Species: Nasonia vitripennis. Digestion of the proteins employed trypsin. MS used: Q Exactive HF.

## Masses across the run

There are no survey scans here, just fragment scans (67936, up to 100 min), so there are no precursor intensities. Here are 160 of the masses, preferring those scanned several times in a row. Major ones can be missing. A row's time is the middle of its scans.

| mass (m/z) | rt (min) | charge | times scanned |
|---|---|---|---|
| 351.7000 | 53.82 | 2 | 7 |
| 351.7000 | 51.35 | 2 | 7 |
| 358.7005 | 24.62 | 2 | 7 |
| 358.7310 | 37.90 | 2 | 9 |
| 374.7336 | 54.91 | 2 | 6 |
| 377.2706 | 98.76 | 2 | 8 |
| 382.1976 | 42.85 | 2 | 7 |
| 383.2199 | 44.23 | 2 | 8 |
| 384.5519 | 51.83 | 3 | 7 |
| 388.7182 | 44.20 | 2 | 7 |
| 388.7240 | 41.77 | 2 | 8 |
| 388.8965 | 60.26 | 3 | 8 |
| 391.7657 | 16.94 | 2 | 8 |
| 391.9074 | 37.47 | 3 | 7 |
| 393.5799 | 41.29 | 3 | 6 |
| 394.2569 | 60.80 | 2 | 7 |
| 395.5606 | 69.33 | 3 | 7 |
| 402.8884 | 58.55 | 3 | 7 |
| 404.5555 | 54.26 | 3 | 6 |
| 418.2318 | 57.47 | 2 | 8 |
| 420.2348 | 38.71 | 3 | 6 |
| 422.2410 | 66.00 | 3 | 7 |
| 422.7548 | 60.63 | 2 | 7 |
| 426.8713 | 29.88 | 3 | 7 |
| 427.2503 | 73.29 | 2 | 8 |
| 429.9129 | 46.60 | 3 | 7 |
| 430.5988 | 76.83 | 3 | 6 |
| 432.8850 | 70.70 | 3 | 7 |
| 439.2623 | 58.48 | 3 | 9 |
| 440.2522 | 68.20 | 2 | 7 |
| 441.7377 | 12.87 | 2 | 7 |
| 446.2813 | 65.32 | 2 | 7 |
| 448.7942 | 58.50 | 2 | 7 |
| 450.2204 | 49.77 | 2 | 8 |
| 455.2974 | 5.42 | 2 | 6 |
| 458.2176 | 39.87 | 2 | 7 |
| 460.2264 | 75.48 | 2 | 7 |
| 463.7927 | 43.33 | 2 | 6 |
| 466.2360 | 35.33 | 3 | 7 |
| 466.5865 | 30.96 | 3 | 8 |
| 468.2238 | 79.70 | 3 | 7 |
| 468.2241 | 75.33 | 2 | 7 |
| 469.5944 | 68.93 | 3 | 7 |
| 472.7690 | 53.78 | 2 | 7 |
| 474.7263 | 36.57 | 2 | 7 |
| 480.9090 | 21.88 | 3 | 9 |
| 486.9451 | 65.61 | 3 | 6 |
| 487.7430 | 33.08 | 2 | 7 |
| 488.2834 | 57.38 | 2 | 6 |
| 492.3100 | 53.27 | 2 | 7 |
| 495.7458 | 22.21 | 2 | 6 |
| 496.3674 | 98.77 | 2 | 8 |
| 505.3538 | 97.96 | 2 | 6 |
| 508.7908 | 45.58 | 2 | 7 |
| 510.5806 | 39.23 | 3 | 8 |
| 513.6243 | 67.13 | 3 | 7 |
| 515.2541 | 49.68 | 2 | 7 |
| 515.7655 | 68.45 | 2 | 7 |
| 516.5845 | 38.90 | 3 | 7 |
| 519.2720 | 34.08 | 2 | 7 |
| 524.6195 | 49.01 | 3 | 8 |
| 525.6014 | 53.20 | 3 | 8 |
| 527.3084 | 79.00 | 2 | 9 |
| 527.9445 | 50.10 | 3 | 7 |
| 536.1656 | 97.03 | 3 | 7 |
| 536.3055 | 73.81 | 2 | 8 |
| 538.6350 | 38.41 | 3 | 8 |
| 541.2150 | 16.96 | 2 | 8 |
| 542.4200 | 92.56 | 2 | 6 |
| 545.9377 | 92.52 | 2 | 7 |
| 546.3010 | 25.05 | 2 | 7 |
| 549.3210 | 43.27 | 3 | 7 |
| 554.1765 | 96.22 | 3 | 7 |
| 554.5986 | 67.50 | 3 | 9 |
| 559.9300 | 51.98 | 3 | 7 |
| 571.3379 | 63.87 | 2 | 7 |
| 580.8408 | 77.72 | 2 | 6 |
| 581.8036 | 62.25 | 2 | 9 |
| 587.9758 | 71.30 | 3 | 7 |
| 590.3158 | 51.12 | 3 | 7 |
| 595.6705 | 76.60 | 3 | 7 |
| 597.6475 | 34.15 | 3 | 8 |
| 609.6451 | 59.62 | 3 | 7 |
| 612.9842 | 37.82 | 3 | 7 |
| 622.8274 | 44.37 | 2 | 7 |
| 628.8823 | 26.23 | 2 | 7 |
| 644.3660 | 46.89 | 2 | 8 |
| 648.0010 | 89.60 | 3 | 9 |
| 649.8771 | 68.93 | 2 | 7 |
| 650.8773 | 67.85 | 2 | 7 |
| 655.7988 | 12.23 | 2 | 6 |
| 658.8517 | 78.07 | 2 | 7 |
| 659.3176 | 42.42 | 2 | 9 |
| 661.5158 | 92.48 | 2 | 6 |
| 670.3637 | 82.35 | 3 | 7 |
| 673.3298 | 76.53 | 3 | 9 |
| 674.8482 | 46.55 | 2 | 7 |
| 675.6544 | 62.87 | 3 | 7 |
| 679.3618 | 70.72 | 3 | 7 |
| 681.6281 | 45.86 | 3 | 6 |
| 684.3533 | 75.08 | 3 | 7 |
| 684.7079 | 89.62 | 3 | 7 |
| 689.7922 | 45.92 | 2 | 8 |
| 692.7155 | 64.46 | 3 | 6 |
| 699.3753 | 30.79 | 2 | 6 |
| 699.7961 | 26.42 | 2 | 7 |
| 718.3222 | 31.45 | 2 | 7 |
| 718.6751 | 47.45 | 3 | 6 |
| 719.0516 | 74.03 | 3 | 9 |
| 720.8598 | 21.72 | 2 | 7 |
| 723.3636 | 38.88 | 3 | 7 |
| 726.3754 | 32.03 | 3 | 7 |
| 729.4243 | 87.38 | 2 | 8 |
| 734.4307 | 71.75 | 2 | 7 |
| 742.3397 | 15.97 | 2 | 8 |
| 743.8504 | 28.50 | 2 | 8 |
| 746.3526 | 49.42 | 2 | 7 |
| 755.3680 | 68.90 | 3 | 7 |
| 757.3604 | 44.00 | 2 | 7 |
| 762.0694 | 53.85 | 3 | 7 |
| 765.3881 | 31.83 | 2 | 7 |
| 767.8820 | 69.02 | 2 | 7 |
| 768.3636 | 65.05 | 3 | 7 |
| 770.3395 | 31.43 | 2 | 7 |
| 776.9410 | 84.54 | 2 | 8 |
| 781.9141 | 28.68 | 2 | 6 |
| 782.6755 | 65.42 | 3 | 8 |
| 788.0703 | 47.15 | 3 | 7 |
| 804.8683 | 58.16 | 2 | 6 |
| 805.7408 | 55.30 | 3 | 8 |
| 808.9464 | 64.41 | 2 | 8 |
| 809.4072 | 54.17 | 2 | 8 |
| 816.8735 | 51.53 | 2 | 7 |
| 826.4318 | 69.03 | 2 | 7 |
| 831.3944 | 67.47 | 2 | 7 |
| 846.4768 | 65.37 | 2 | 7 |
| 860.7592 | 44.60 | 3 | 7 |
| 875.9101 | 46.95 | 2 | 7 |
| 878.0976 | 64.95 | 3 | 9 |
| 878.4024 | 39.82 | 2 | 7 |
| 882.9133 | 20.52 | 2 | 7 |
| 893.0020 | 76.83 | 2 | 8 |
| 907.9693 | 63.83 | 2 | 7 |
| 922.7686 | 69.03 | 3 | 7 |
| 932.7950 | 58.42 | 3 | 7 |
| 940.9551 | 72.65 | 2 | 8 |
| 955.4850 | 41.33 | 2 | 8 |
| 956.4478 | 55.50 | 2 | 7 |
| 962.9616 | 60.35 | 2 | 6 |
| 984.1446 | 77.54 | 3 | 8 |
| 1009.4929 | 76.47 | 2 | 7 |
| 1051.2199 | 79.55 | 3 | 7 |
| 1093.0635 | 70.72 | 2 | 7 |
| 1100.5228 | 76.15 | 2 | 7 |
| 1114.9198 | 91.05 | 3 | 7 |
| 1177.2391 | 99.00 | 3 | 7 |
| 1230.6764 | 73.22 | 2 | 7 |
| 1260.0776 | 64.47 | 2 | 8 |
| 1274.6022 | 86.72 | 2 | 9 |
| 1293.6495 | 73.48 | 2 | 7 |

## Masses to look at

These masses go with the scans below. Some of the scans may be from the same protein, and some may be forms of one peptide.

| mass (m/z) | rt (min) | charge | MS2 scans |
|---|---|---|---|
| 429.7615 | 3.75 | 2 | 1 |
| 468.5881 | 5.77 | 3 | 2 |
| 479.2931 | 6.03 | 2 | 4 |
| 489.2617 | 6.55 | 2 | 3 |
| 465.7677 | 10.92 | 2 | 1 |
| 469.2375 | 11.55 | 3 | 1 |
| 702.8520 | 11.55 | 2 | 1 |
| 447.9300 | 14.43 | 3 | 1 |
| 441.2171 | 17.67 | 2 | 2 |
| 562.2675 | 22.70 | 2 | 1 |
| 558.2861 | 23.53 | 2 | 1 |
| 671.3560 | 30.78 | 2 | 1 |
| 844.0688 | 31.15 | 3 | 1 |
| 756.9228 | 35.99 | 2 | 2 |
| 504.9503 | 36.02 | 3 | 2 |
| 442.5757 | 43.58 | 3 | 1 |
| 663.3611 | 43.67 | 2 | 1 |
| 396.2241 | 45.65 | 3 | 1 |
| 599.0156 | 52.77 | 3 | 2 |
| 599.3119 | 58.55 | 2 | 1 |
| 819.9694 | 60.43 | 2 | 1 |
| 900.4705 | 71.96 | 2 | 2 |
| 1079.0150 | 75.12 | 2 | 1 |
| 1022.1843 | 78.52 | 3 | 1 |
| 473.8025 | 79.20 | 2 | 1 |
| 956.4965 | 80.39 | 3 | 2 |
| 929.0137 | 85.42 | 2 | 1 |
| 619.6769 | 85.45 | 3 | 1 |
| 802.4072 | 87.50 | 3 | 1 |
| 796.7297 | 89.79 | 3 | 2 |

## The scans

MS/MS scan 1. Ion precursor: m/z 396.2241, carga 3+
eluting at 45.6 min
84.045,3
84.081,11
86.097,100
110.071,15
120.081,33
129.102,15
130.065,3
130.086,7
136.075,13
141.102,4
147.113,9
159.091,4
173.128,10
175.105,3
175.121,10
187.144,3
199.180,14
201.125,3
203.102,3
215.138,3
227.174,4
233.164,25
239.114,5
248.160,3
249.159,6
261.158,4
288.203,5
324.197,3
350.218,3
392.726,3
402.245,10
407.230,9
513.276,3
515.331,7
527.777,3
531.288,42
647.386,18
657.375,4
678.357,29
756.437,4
Putative peptide: IWTHPYVLR via the M+2 peak
Probability: 0.45
Runners-up: TLRNKNQANK (confidence 0.05)
Identified fragments under the best match: 86.097 (L/I immonium), 110.071 (H immonium), 136.075 (Y immonium), 159.091 (W immonium), 175.121 (y1), 288.203 (y2), 324.197 (y5++), 392.726 (y6++), 527.777 (y8-NH3++), 647.386 (y5)

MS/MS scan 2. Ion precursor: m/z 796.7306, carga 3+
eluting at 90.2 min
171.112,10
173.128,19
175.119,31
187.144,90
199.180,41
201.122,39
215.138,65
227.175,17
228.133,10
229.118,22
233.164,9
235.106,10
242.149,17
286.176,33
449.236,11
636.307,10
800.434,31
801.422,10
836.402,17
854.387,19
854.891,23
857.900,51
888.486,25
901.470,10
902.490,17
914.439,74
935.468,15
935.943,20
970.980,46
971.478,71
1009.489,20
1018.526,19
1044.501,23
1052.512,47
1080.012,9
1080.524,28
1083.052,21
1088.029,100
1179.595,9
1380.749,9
Putative peptide: no confident match

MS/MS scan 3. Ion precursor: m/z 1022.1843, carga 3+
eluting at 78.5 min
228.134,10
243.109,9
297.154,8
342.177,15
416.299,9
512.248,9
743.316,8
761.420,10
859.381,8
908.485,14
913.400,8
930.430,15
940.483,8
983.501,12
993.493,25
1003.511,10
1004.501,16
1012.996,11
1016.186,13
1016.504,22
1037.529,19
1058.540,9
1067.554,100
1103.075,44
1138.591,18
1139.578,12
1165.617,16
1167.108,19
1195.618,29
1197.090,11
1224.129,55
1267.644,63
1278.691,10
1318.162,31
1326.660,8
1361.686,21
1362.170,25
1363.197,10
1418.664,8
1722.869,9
Putative peptide: none found

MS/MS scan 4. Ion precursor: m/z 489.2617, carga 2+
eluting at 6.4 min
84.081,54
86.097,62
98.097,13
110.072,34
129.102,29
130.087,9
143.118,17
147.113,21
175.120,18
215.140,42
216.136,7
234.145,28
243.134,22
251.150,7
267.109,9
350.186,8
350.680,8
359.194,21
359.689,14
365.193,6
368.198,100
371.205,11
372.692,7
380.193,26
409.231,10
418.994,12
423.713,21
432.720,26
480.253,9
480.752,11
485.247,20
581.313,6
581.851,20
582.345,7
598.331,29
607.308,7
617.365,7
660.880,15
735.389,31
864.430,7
Putative peptide: IEHLNHSK
Probability: 0.99
Identified fragments: 84.081 (K-NH3 immonium), 86.097 (L/I immonium), 110.072 (H immonium), 129.102 (y1-H2O), 130.087 (y1-NH3), 147.113 (y1), 215.140 (a2), 216.136 (y2-H2O), 234.145 (y2), 243.134 (b2), 251.150 (internal HL), 267.109 (internal EH), 359.194 (y6-H2O++), 359.689 (y6-NH3++), 365.193 (internal HLN), 368.198 (y6++), 371.205 (y3), 372.692 (b6++), 380.193 (b3), 423.713 (y7-H2O++), 432.720 (y7++), 480.253 (precursor-H2O++), 480.752 (precursor-NH3++), 485.247 (y4), 598.331 (y5), 735.389 (y6), 864.430 (y7)

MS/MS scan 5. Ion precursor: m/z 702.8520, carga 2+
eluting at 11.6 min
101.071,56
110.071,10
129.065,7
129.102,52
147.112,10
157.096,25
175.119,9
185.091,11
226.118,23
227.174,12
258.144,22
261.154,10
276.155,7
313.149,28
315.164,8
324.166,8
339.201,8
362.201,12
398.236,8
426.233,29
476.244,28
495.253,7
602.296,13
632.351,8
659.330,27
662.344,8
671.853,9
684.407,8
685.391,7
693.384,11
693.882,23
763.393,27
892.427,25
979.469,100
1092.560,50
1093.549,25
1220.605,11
Putative peptide: SPQLSETSNGKEK
Probability: 0.99
Identified fragments: 101.071 (Q immonium), 129.102 (y1-H2O), 147.112 (y1), 157.096 (a2), 185.091 (b2), 226.118 (internal PQ), 258.144 (y2-H2O), 276.155 (y2), 313.149 (b3), 315.164 (internal GKE), 339.201 (internal PQL), 398.236 (a4), 426.233 (b4), 495.253 (b5-H2O), 602.296 (y11-NH3++), 659.330 (y12++), 662.344 (y6), 763.393 (y7), 892.427 (y8), 979.469 (y9), 1092.560 (y10), 1220.605 (y11)

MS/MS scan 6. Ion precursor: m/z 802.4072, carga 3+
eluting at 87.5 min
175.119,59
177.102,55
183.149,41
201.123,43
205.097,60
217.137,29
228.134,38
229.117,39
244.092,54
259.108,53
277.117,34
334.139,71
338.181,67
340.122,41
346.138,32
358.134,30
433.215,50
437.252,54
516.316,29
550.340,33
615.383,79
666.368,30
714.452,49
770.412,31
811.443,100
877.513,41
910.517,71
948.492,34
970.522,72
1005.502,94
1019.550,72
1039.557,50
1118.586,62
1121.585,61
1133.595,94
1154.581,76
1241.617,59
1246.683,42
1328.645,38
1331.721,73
Putative peptide: no peptide assigned

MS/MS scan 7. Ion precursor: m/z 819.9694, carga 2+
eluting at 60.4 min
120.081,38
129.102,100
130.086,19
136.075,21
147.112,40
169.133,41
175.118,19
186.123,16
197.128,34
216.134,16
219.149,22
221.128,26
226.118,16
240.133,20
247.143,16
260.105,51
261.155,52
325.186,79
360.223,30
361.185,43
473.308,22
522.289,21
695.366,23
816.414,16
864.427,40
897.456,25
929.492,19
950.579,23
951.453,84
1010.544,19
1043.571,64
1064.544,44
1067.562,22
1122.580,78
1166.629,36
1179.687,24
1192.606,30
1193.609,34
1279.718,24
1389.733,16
Putative peptide: VFNVTQHALGVIVNK
Probability: 0.99
Identified fragments: 120.081 (F immonium), 129.102 (y1-H2O), 130.086 (y1-NH3), 147.112 (y1), 219.149 (a2), 247.143 (b2), 261.155 (y2), 360.223 (y3), 361.185 (b3), 473.308 (y4), 897.456 (b8), 950.579 (y9), 1010.544 (b9), 1067.562 (b10), 1166.629 (b11), 1179.687 (y11), 1279.718 (b12)

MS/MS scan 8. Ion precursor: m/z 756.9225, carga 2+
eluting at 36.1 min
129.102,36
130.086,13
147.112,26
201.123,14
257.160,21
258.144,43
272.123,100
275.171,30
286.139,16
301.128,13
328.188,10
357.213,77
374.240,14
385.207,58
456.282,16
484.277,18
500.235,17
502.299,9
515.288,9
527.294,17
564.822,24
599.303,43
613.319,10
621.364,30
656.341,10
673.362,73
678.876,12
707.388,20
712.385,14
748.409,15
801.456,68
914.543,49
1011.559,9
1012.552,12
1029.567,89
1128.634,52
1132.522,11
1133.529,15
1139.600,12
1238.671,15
Putative peptide: VGDIVDIKGNGAVQK
Probability: 0.99
Identified fragments: 129.102 (a2), 130.086 (y1-NH3), 147.112 (y1), 257.160 (y2-H2O), 258.144 (y2-NH3), 272.123 (b3), 275.171 (y2), 286.139 (internal GDI), 328.188 (internal DIV), 357.213 (y3-NH3), 374.240 (y3), 385.207 (b4), 456.282 (a5), 484.277 (b5), 502.299 (y5), 515.288 (y10++), 564.822 (y11++), 599.303 (b6), 621.364 (y12++), 656.341 (y7-NH3), 673.362 (y7), 678.876 (y13++), 707.388 (y14++), 712.385 (b7), 748.409 (precursor-NH3++), 801.456 (y8), 914.543 (y9), 1029.567 (y10), 1128.634 (y11), 1139.600 (b12), 1238.671 (b13)

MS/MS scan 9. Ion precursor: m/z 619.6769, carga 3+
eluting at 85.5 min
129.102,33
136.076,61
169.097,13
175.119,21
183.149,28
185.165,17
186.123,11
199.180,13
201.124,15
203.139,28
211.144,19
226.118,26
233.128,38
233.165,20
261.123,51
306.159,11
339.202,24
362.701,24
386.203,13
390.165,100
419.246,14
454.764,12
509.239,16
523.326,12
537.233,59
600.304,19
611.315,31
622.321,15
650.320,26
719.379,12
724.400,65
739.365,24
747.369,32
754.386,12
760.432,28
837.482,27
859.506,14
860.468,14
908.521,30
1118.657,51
Putative peptide: GKEAPQLLAPIPYEFIA
Probability: 0.99
Identified fragments: 136.076 (Y immonium), 169.097 (b2-NH3), 183.149 (internal PI-CO), 186.123 (b2), 203.139 (y2), 211.144 (internal PI), 226.118 (internal PQ), 233.128 (b5-H2O++), 261.123 (internal PY), 306.159 (b6++), 339.202 (internal PQL), 362.701 (b7++), 386.203 (b4), 390.165 (internal PYE), 419.246 (b8++), 454.764 (b9++), 523.326 (internal PQLLA), 537.233 (internal PYEF), 600.304 (internal PIPYE), 611.315 (b6), 650.320 (internal PYEFI), 724.400 (b7), 739.365 (y6), 747.369 (internal PIPYEF), 837.482 (b8), 908.521 (b9), 1118.657 (b11)

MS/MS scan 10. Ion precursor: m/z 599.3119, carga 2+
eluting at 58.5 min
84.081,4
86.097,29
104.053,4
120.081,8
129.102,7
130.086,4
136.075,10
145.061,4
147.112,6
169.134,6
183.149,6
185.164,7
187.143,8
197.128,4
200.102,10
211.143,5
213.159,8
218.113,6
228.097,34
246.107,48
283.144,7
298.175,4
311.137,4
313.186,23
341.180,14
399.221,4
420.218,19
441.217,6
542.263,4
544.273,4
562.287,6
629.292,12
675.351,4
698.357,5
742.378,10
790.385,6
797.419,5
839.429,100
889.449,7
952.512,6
Putative peptide: SGTLPLSTYMK
Probability: 0.99
Identified fragments: 84.081 (K-NH3 immonium), 86.097 (L/I immonium), 104.053 (M immonium), 129.102 (y1-H2O), 130.086 (y1-NH3), 136.075 (Y immonium), 145.061 (b2), 147.112 (y1), 183.149 (internal LP-CO), 211.143 (internal LP), 218.113 (a3), 228.097 (b3-H2O), 246.107 (b3), 298.175 (internal PLS), 341.180 (b4-H2O), 399.221 (internal PLST), 420.218 (y7++), 441.217 (y3), 542.263 (y4), 562.287 (internal PLSTY), 629.292 (y5), 742.378 (y6), 839.429 (y7), 952.512 (y8)

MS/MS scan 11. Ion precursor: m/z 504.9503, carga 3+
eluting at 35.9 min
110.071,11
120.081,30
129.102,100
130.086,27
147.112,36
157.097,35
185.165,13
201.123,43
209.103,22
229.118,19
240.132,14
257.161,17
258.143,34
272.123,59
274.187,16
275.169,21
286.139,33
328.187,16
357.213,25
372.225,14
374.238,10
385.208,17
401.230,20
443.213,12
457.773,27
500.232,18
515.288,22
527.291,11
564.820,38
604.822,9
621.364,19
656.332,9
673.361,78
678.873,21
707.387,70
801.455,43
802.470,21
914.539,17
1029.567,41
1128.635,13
The same neutral mass as scan 8, in a different charge state and at about the same time. The peaks in common include that scan's y9, y10, y10++, y11, y11++, y12++, y13++ and y14++.
Putative peptide: VGDIVDIKGNGAVQK
Probability: 0.99
Identified fragments: 129.102 (a2), 130.086 (y1-NH3), 147.112 (y1), 157.097 (b2), 201.123 (internal DI-CO), 229.118 (internal DI), 257.161 (y2-H2O), 258.143 (y2-NH3), 272.123 (b3), 275.169 (y2), 286.139 (internal GDI), 328.187 (internal DIV), 357.213 (y3-NH3), 374.238 (y3), 385.208 (b4), 401.230 (y8++), 443.213 (internal DIVD), 457.773 (y9++), 515.288 (y10++), 564.820 (y11++), 621.364 (y12++), 656.332 (y7-NH3), 673.361 (y7), 678.873 (y13++), 707.387 (y14++), 801.455 (y8), 914.539 (y9), 1029.567 (y10), 1128.635 (y11)

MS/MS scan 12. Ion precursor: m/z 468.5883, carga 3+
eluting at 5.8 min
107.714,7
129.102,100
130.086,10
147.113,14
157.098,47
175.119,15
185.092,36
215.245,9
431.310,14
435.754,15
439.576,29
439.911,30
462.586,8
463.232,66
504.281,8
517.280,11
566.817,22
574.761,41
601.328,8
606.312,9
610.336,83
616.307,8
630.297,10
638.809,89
Putative peptide: not identified

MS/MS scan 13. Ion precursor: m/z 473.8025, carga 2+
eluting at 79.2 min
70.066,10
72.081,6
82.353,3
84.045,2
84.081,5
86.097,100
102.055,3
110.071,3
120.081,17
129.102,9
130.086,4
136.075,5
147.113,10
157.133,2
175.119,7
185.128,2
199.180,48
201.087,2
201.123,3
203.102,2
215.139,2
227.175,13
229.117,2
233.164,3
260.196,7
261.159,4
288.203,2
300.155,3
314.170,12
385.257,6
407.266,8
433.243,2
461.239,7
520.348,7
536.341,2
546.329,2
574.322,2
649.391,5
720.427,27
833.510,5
Putative peptide: LLAEIFLK
Probability: 0.99
Identified fragments: 84.045 (E-H2O immonium), 84.081 (K-NH3 immonium), 86.097 (L/I immonium), 102.055 (E immonium), 120.081 (F immonium), 129.102 (y1-H2O), 130.086 (y1-NH3), 147.113 (y1), 157.133 (internal LA-CO), 185.128 (internal LA), 199.180 (a2), 201.087 (internal AE), 227.175 (b2), 233.164 (internal IF-CO), 260.196 (y2), 261.159 (internal IF), 314.170 (internal LAE), 407.266 (y3), 461.239 (internal AEIF), 520.348 (y4), 649.391 (y5), 720.427 (y6), 833.510 (y7)

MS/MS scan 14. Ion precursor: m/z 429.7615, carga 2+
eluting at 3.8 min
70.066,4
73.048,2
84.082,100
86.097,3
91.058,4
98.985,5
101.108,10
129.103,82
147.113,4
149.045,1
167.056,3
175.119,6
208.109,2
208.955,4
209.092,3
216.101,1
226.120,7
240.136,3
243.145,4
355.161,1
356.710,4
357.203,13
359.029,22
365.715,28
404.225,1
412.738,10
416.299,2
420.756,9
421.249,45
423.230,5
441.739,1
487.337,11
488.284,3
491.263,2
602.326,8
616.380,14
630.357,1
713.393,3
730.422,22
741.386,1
Putative peptide: KNEALRK
Probability: 0.99
Identified fragments: 84.082 (K-NH3 immonium), 86.097 (L/I immonium), 101.108 (a1), 129.103 (y1-H2O), 147.113 (y1), 226.120 (b2-NH3), 243.145 (b2), 355.161 (b3-NH3), 356.710 (b6++), 357.203 (y6-NH3++), 365.715 (y6++), 416.299 (y3), 420.756 (precursor-H2O++), 421.249 (precursor-NH3++), 487.337 (y4), 616.380 (y5), 713.393 (y6-NH3), 730.422 (y6)

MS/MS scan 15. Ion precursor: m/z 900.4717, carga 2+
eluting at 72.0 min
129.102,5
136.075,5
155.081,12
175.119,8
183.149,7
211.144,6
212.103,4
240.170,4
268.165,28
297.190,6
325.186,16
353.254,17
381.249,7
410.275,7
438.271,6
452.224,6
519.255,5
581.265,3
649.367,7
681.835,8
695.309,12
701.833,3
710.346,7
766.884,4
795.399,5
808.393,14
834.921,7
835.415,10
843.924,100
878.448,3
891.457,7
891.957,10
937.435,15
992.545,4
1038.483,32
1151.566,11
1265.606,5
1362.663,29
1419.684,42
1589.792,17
Putative peptide: IPGLGPNLTEINENYR
Probability: 0.99
Identified fragments: 136.075 (Y immonium), 155.081 (internal PG), 175.119 (y1), 183.149 (a2), 211.144 (b2), 212.103 (internal PN), 240.170 (a3), 268.165 (b3), 325.186 (internal PNL), 353.254 (a4), 381.249 (b4), 410.275 (a5), 438.271 (b5), 452.224 (y3), 581.265 (y4), 649.367 (b7), 681.835 (y11++), 695.309 (y5), 701.833 (y12-NH3++), 710.346 (y12++), 766.884 (y13++), 795.399 (y14++), 808.393 (y6), 834.921 (y15-H2O++), 835.415 (y15-NH3++), 843.924 (y15++), 891.457 (precursor-H2O++), 891.957 (precursor-NH3++), 937.435 (y7), 992.545 (b10), 1038.483 (y8), 1151.566 (y9), 1265.606 (y10), 1362.663 (y11), 1419.684 (y12), 1589.792 (y14)

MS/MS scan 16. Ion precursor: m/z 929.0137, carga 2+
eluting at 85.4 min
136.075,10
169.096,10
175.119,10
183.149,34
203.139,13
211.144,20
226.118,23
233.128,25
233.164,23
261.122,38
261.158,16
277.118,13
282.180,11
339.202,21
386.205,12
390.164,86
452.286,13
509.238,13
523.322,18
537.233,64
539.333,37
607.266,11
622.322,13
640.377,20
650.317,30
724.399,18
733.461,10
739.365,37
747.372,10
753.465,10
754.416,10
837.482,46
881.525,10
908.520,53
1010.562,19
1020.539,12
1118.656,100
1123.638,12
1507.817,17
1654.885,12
The same neutral mass as scan 9, at another charge and at about the same time. The peaks in common include that scan's b4, b7, b8, b9, b11, y2 and y6.
Putative peptide: GKEAPQLLAPIPYEFIA
Probability: 0.90
Identified fragments: 136.075 (Y immonium), 169.096 (b2-NH3), 203.139 (y2), 282.180 (internal LAP), 339.202 (internal PQL), 386.205 (b4), 390.164 (internal PYE), 452.286 (internal PQLL), 523.322 (internal PQLLA), 537.233 (internal PYEF), 650.317 (internal PYEFI), 724.399 (b7), 739.365 (y6), 747.372 (internal PIPYEF), 754.416 (b14++), 837.482 (b8), 908.520 (b9), 1020.539 (y9), 1118.656 (b11), 1507.817 (b14), 1654.885 (b15)
Likely co-fragmented peptide: LPPSFGGGFEHEAFWLEQLTPPAVR/3 at m/z 928.14, with 175.119 (y1), 211.144 (b2), 539.333 (y5), 640.377 (y6), 753.465 (y7), 881.525 (y8), 1010.562 (y9)

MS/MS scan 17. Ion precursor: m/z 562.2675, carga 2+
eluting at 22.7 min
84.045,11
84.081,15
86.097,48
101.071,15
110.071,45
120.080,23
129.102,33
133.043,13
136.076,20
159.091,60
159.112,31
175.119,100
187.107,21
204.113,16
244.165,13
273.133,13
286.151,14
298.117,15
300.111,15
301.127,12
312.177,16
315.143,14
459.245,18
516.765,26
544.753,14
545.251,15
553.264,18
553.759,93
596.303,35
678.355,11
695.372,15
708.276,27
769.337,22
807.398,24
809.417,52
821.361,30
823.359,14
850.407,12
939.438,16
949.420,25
Putative peptide: C[+57.0215]REDFIQR
Probability: 0.98
Identified fragments: 84.045 (E-H2O immonium), 86.097 (L/I immonium), 101.071 (Q immonium), 120.080 (F immonium), 133.043 (a1), 175.119 (y1), 286.151 (y2-NH3), 300.111 (b2-NH3), 553.264 (precursor-H2O++), 553.759 (precursor-NH3++), 678.355 (y5), 708.276 (b5), 807.398 (y6), 821.361 (b6), 949.420 (b7)

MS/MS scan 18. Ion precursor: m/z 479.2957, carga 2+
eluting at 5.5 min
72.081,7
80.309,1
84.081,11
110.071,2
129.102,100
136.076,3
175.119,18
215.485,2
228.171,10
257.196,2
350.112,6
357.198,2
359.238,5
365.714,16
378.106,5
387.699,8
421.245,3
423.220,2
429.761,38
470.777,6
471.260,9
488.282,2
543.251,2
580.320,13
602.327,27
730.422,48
Putative peptide: VKKNEALR
Probability: 0.99
Identified fragments: 72.081 (V immonium), 84.081 (K-NH3 immonium), 175.119 (y1), 228.171 (b2), 257.196 (internal KK), 357.198 (y6-NH3++), 359.238 (y3), 365.714 (y6++), 421.245 (y7-NH3++), 429.761 (y7++), 471.260 (y4-NH3), 488.282 (y4), 602.327 (y5), 730.422 (y6)

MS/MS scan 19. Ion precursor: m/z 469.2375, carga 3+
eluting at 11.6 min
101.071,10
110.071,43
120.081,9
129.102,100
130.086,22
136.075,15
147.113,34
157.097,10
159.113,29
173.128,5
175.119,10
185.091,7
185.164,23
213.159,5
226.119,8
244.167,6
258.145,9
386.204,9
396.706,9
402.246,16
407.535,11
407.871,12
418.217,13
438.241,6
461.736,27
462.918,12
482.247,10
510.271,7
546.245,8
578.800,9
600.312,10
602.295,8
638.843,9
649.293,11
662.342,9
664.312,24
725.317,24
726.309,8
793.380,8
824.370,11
Putative peptide: SPQLSETSNGKEK via the M+1 peak
Probability: 0.75
Identified fragments: 101.071 (Q immonium), 129.102 (y1-H2O), 130.086 (y1-NH3), 147.113 (y1), 157.097 (a2), 185.091 (b2), 258.145 (y2-H2O), 602.295 (y11-NH3++), 662.342 (y6)

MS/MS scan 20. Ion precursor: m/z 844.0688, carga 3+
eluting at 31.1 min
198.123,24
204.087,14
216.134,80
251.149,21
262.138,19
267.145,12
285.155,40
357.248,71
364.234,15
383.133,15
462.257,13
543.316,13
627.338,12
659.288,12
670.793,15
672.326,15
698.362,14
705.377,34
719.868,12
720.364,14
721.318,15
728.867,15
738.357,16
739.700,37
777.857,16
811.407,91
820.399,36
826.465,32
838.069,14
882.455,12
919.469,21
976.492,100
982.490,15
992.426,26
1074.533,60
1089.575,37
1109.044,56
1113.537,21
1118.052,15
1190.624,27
Putative peptide: unassigned

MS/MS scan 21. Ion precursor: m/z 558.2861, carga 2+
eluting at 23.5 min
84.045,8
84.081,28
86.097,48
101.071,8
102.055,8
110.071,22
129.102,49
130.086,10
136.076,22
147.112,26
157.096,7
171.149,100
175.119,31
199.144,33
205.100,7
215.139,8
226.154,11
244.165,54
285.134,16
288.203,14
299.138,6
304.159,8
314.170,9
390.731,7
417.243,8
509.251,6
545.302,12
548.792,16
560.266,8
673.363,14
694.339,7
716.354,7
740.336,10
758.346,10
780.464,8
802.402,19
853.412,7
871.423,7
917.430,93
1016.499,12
Putative peptide: VVDEQQIER
Probability: 0.99
Identified fragments: 84.045 (E-H2O immonium), 86.097 (L/I immonium), 101.071 (Q immonium), 102.055 (E immonium), 171.149 (a2), 175.119 (y1), 199.144 (b2), 304.159 (y2), 314.170 (b3), 417.243 (y3), 545.302 (y4), 673.363 (y5), 802.402 (y6), 917.430 (y7), 1016.499 (y8)

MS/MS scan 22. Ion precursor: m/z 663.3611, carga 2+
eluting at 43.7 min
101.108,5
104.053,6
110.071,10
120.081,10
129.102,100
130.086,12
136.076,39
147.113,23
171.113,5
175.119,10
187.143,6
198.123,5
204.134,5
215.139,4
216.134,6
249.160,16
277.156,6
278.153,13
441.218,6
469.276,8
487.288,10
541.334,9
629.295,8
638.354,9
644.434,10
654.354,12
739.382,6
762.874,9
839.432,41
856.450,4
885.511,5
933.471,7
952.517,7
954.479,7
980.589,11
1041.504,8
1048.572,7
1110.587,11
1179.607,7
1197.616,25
Against scan 10, this peptide measures about 128.10 Da heavier. Shared peaks include that scan's y1, y3, y5, y7 and y8.
Putative peptide: KSGTLPLSTYMK
Probability: 0.99
Identified fragments: 101.108 (a1), 104.053 (M immonium), 129.102 (y1-H2O), 130.086 (y1-NH3), 136.076 (Y immonium), 147.113 (y1), 187.143 (internal TL-CO), 198.123 (b2-H2O), 215.139 (internal TL), 216.134 (b2), 278.153 (y2), 441.218 (y3), 469.276 (b5-H2O), 487.288 (b5), 629.295 (y5), 654.354 (precursor-H2O++), 839.432 (y7), 885.511 (b9), 952.517 (y8), 1048.572 (b10), 1110.587 (y10), 1179.607 (b11), 1197.616 (y11)

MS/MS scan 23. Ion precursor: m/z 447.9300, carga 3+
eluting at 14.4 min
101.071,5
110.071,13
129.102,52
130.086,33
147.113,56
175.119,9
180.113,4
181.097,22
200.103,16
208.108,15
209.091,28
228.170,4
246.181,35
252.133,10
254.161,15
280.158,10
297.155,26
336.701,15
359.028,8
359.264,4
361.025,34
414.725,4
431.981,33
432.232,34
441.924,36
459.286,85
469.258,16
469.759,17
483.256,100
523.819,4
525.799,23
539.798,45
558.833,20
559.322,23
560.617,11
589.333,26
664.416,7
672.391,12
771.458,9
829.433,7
Putative peptide: QPAQPRPAHIVK
Probability: 0.99
Identified fragments: 101.071 (a1), 110.071 (H immonium), 129.102 (y1-H2O), 130.086 (y1-NH3), 147.113 (y1), 200.103 (internal AQ), 208.108 (b2-H2O), 209.091 (b2-NH3), 228.170 (y2-H2O), 246.181 (y2), 254.161 (internal PR), 297.155 (b3), 359.264 (y3), 414.725 (b8-H2O++), 441.924 (precursor-H2O+++), 459.286 (y8++), 483.256 (b9-H2O++), 539.798 (b10-H2O++), 558.833 (y10++), 589.333 (b11-H2O++), 664.416 (y6), 672.391 (internal PRPAHI), 829.433 (b8-NH3)

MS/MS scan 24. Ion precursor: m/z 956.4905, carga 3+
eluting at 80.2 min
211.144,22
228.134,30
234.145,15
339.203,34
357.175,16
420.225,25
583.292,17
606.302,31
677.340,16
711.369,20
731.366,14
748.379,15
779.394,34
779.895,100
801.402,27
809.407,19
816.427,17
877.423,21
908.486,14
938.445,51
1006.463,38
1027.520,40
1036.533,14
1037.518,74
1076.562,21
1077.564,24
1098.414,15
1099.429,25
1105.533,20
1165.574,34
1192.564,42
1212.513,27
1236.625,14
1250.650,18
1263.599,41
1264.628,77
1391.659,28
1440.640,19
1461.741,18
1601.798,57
Putative peptide: LNPKEEPVEEVPIQASVEEAAWWSK via the M+2 peak
Probability: 0.99
Identified fragments: 211.144 (internal PI), 228.134 (b2), 234.145 (y2), 339.203 (internal PIQ), 420.225 (y3), 583.292 (b10++), 606.302 (y4), 677.340 (y5), 711.369 (b6), 748.379 (y6), 801.402 (y14++), 877.423 (y7), 1006.463 (y8), 1036.533 (b9), 1105.533 (y9), 1165.574 (b10), 1192.564 (y10), 1263.599 (y11), 1391.659 (y12), 1601.798 (y14)

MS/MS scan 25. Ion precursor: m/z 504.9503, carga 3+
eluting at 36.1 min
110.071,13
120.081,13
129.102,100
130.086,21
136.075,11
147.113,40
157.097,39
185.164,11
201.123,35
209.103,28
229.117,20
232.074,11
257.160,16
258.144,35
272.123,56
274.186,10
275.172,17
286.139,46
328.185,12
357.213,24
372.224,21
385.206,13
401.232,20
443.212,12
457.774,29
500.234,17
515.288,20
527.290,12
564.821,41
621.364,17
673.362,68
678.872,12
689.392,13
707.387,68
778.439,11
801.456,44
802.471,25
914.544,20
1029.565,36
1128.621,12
Same precursor as scan 11 and at about the same time. Shared peaks include scan 11's y9, y9++, y10, y10++, y11++, y12++, y13++ and y14++.
Putative peptide: VGDIVDIKGNGAVQK
Probability: 0.99
Identified fragments: 129.102 (a2), 130.086 (y1-NH3), 147.113 (y1), 157.097 (b2), 201.123 (internal DI-CO), 229.117 (internal DI), 257.160 (y2-H2O), 258.144 (y2-NH3), 272.123 (b3), 275.172 (y2), 286.139 (internal GDI), 328.185 (internal DIV), 357.213 (y3-NH3), 385.206 (b4), 401.232 (y8++), 443.212 (internal DIVD), 457.774 (y9++), 515.288 (y10++), 564.821 (y11++), 621.364 (y12++), 673.362 (y7), 678.872 (y13++), 707.387 (y14++), 801.456 (y8), 914.544 (y9), 1029.565 (y10)

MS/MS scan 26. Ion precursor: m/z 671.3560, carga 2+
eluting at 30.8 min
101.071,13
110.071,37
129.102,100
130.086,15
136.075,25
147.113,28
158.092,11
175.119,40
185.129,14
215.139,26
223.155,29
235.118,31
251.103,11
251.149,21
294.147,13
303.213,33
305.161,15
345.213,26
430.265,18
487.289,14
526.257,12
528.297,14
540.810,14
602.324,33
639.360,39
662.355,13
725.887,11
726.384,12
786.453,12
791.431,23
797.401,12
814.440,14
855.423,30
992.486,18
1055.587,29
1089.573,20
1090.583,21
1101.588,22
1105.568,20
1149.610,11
Relative to scan 22, this peptide measures about 15.99 Da heavier. Recurring here: scan 22's b5 and y1. Shifted by that mass: scan 22's y2 to 294.147, y7 to 855.423.
Putative peptide: KSGTLPLSTYM[+15.9949]K
Probability: 0.90
Identified fragments: 129.102 (y1-H2O), 130.086 (y1-NH3), 136.075 (Y immonium), 147.113 (y1), 294.147 (y2), 487.289 (b5), 639.360 (precursor-CH4SO++), 662.355 (precursor-H2O++), 791.431 (y7-CH4SO), 855.423 (y7), 1149.610 (y11-CH4SO)

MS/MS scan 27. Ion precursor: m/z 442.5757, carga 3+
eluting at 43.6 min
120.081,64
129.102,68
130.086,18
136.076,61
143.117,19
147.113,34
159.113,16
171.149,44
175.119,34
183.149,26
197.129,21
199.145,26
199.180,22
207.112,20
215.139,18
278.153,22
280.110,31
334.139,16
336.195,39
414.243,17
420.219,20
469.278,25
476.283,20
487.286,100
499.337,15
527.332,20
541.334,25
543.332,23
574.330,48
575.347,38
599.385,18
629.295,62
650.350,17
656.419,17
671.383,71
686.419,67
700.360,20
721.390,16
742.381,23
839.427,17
Same neutral mass as scan 22, at another charge and at about the same time. Shared peaks include scan 22's b5, y1, y2, y5 and y7.
Putative peptide: KSGTLPLSTYMK
Probability: 0.90
Identified fragments: 129.102 (y1-H2O), 130.086 (y1-NH3), 136.076 (Y immonium), 147.113 (y1), 278.153 (y2), 420.219 (y7++), 469.278 (b5-H2O), 487.286 (b5), 629.295 (y5), 742.381 (y6), 839.427 (y7)

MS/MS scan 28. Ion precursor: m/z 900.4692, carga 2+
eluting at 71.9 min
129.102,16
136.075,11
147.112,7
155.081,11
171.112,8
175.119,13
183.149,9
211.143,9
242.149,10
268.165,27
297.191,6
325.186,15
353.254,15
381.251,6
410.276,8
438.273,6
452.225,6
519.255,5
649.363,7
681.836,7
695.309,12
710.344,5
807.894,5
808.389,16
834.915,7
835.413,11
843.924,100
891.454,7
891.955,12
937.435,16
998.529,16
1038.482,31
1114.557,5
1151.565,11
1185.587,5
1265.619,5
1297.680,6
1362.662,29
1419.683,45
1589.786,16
The same precursor as scan 15 and at about the same time. Recurring here: that scan's y9, y10, y11, y11++, y12, y12++, y14 and y15++.
Putative peptide: IPGLGPNLTEINENYR
Probability: 0.99
Identified fragments: 136.075 (Y immonium), 155.081 (internal PG), 171.112 (internal GL), 175.119 (y1), 183.149 (a2), 211.143 (b2), 268.165 (b3), 325.186 (internal PNL), 353.254 (a4), 381.251 (b4), 410.276 (a5), 438.273 (b5), 452.225 (y3), 649.363 (b7), 681.836 (y11++), 695.309 (y5), 710.344 (y12++), 808.389 (y6), 834.915 (y15-H2O++), 835.413 (y15-NH3++), 843.924 (y15++), 891.454 (precursor-H2O++), 891.955 (precursor-NH3++), 937.435 (y7), 1038.482 (y8), 1151.565 (y9), 1265.619 (y10), 1362.662 (y11), 1419.683 (y12), 1589.786 (y14)

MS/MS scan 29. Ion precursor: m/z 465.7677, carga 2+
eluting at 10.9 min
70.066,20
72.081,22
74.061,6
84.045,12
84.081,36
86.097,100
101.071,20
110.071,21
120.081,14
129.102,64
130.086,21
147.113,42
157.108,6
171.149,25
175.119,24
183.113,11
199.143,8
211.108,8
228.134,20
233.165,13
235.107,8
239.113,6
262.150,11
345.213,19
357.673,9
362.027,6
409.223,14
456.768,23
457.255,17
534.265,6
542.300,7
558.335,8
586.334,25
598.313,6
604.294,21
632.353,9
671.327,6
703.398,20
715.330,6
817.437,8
Putative peptide: LNAEKVEK
Probability: 0.99
Identified fragments: 72.081 (V immonium), 84.045 (E-H2O immonium), 84.081 (K-NH3 immonium), 86.097 (L/I immonium), 129.102 (y1-H2O), 130.086 (y1-NH3), 147.113 (y1), 211.108 (b2-NH3), 228.134 (b2), 409.223 (y7++), 457.255 (precursor-NH3++), 703.398 (y6), 817.437 (y7)

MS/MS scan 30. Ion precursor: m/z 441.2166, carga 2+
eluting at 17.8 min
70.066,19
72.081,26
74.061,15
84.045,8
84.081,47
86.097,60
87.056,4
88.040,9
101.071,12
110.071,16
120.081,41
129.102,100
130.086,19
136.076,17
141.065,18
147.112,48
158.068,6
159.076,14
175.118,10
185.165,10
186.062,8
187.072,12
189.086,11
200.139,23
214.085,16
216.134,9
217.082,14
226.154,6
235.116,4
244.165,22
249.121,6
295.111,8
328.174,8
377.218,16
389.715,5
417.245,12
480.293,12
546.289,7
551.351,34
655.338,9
Putative peptide: unassigned

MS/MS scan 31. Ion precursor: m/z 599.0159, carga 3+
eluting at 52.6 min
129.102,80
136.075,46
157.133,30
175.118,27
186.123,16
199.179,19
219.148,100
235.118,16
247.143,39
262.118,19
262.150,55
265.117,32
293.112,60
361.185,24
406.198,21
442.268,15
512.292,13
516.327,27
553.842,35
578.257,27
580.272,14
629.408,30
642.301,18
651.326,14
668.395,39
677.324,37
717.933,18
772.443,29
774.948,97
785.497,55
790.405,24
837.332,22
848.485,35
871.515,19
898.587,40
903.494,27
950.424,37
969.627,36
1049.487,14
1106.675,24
Against scan 7, the neutral mass is about 156.10 Da heavier. The peaks in common include scan 7's b2 and b3. Moved by the same mass: that scan's y3 to 516.327 (y4 here), y4 to 629.408 (y5 here), y9 to 1106.675 (y10 here).
Putative peptide: VFNVTQHALGVIVNKR
Probability: 0.99
Identified fragments: 175.118 (y1), 219.148 (a2), 247.143 (b2), 262.118 (internal FN), 361.185 (b3), 516.327 (y4), 553.842 (y10++), 629.408 (y5), 668.395 (y12++), 717.933 (y13++), 774.948 (y14++), 785.497 (y7), 848.485 (y15++), 898.587 (y8), 969.627 (y9), 1106.675 (y10)

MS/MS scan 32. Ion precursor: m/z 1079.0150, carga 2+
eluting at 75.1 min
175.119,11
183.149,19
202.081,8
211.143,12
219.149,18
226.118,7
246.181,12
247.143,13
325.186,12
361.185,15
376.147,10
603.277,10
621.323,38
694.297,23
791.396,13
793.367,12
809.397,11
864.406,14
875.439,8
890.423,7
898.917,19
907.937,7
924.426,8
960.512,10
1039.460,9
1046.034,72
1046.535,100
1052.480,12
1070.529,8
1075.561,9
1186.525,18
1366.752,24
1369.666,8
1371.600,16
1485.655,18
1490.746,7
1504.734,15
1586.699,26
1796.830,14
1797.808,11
Putative peptide: FVNPITNGQFDDSTPYDVK
Probability: 0.99
Identified fragments: 219.149 (a2), 246.181 (y2), 247.143 (b2), 325.186 (internal NPI), 361.185 (b3), 376.147 (internal PYD), 621.323 (y5), 791.396 (y7-H2O), 809.397 (y7), 890.423 (y16-NH3++), 898.917 (y16++), 924.426 (y8), 1039.460 (y9), 1186.525 (y10), 1371.600 (y12), 1485.655 (y13), 1586.699 (y14), 1796.830 (b16)

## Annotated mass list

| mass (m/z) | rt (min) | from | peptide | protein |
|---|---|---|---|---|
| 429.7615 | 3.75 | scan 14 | KNEALRK | Large ribosomal subunit protein eL21 (A0A7M7LK22) |
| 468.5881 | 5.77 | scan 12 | unknown | - |
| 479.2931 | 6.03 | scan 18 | VKKNEALR | Large ribosomal subunit protein eL21 (A0A7M7LK22) |
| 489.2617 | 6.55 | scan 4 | IEHLNHSK | Large ribosomal subunit protein eL21 (A0A7M7LK22) |
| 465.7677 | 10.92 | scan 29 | LNAEKVEK | Transcriptional regulator ATRX homolog (A0A7M7QRZ7) |
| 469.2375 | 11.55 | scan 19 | SPQLSETSNGKEK via the M+1 peak (uncertain) | Transcriptional regulator ATRX homolog (A0A7M7QRZ7), if the peptide is right |
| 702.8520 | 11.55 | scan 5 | SPQLSETSNGKEK | Transcriptional regulator ATRX homolog (A0A7M7QRZ7) |
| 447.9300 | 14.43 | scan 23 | QPAQPRPAHIVK | Large ribosomal subunit protein eL21 (A0A7M7LK22) |
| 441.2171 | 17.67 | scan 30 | unknown | - |
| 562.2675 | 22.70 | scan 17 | C[+57.0215]REDFIQR | Large ribosomal subunit protein eL21 (A0A7M7LK22) |
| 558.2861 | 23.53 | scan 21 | VVDEQQIER | Transcriptional regulator ATRX homolog (A0A7M7QRZ7) |
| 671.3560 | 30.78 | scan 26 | KSGTLPLSTYM[+15.9949]K | Large ribosomal subunit protein eL21 (A0A7M7LK22) |
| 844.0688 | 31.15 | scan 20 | unknown | - |
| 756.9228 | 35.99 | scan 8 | VGDIVDIKGNGAVQK | Large ribosomal subunit protein eL21 (A0A7M7LK22) |
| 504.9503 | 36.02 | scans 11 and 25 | VGDIVDIKGNGAVQK | Large ribosomal subunit protein eL21 (A0A7M7LK22) |
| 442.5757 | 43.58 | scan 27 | KSGTLPLSTYMK | Large ribosomal subunit protein eL21 (A0A7M7LK22) |
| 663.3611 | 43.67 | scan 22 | KSGTLPLSTYMK | Large ribosomal subunit protein eL21 (A0A7M7LK22) |
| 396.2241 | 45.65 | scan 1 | IWTHPYVLR via the M+2 peak (only a guess) | Transcriptional regulator ATRX homolog (A0A7M7QRZ7), if the peptide is right |
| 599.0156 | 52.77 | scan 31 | VFNVTQHALGVIVNKR | Large ribosomal subunit protein eL21 (A0A7M7LK22) |
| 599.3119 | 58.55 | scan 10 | SGTLPLSTYMK | Large ribosomal subunit protein eL21 (A0A7M7LK22) |
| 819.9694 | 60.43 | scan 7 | VFNVTQHALGVIVNK | Large ribosomal subunit protein eL21 (A0A7M7LK22) |
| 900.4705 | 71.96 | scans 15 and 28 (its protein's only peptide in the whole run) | IPGLGPNLTEINENYR | Ammonium transporter AmtB-like domain-containing protein (A0A7M7HDE9) (rests on one peptide) |
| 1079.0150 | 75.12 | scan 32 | FVNPITNGQFDDSTPYDVK | Transcriptional regulator ATRX homolog (A0A7M7QRZ7) |
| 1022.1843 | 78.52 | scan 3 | unknown | - |
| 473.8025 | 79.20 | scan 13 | LLAEIFLK | Transcriptional regulator ATRX homolog (A0A7M7QRZ7) |
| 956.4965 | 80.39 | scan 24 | LNPKEEPVEEVPIQASVEEAAWWSK via the M+2 peak | Transcriptional regulator ATRX homolog (A0A7M7QRZ7) |
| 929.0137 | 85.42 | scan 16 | GKEAPQLLAPIPYEFIA | Large ribosomal subunit protein eL21 (A0A7M7LK22) |
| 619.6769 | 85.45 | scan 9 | GKEAPQLLAPIPYEFIA | Large ribosomal subunit protein eL21 (A0A7M7LK22) |
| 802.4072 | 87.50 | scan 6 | unknown | - |
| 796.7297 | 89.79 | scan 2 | unknown | - |

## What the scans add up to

- Scans 4, 7, 8, 9, 10, 11, 14, 16, 17, 18, 22, 23, 25, 26, 27 and 31: 11 peptides of Large ribosomal subunit protein eL21 (100115144, A0A7M7LK22). These scans cover residues 21-32, 36-50, 64-79, 93-117 and 131-159 of its 159 residues.
- Scans 5, 13, 21, 24, 29 and 32: 6 peptides of Transcriptional regulator ATRX homolog (A0A7M7QRZ7). These scans cover residues 894-906, 1487-1505, 1591-1598, 1660-1684, 1869-1877 and 1907-1914 of its 2147 residues. Scans 1 and 19 may belong here too.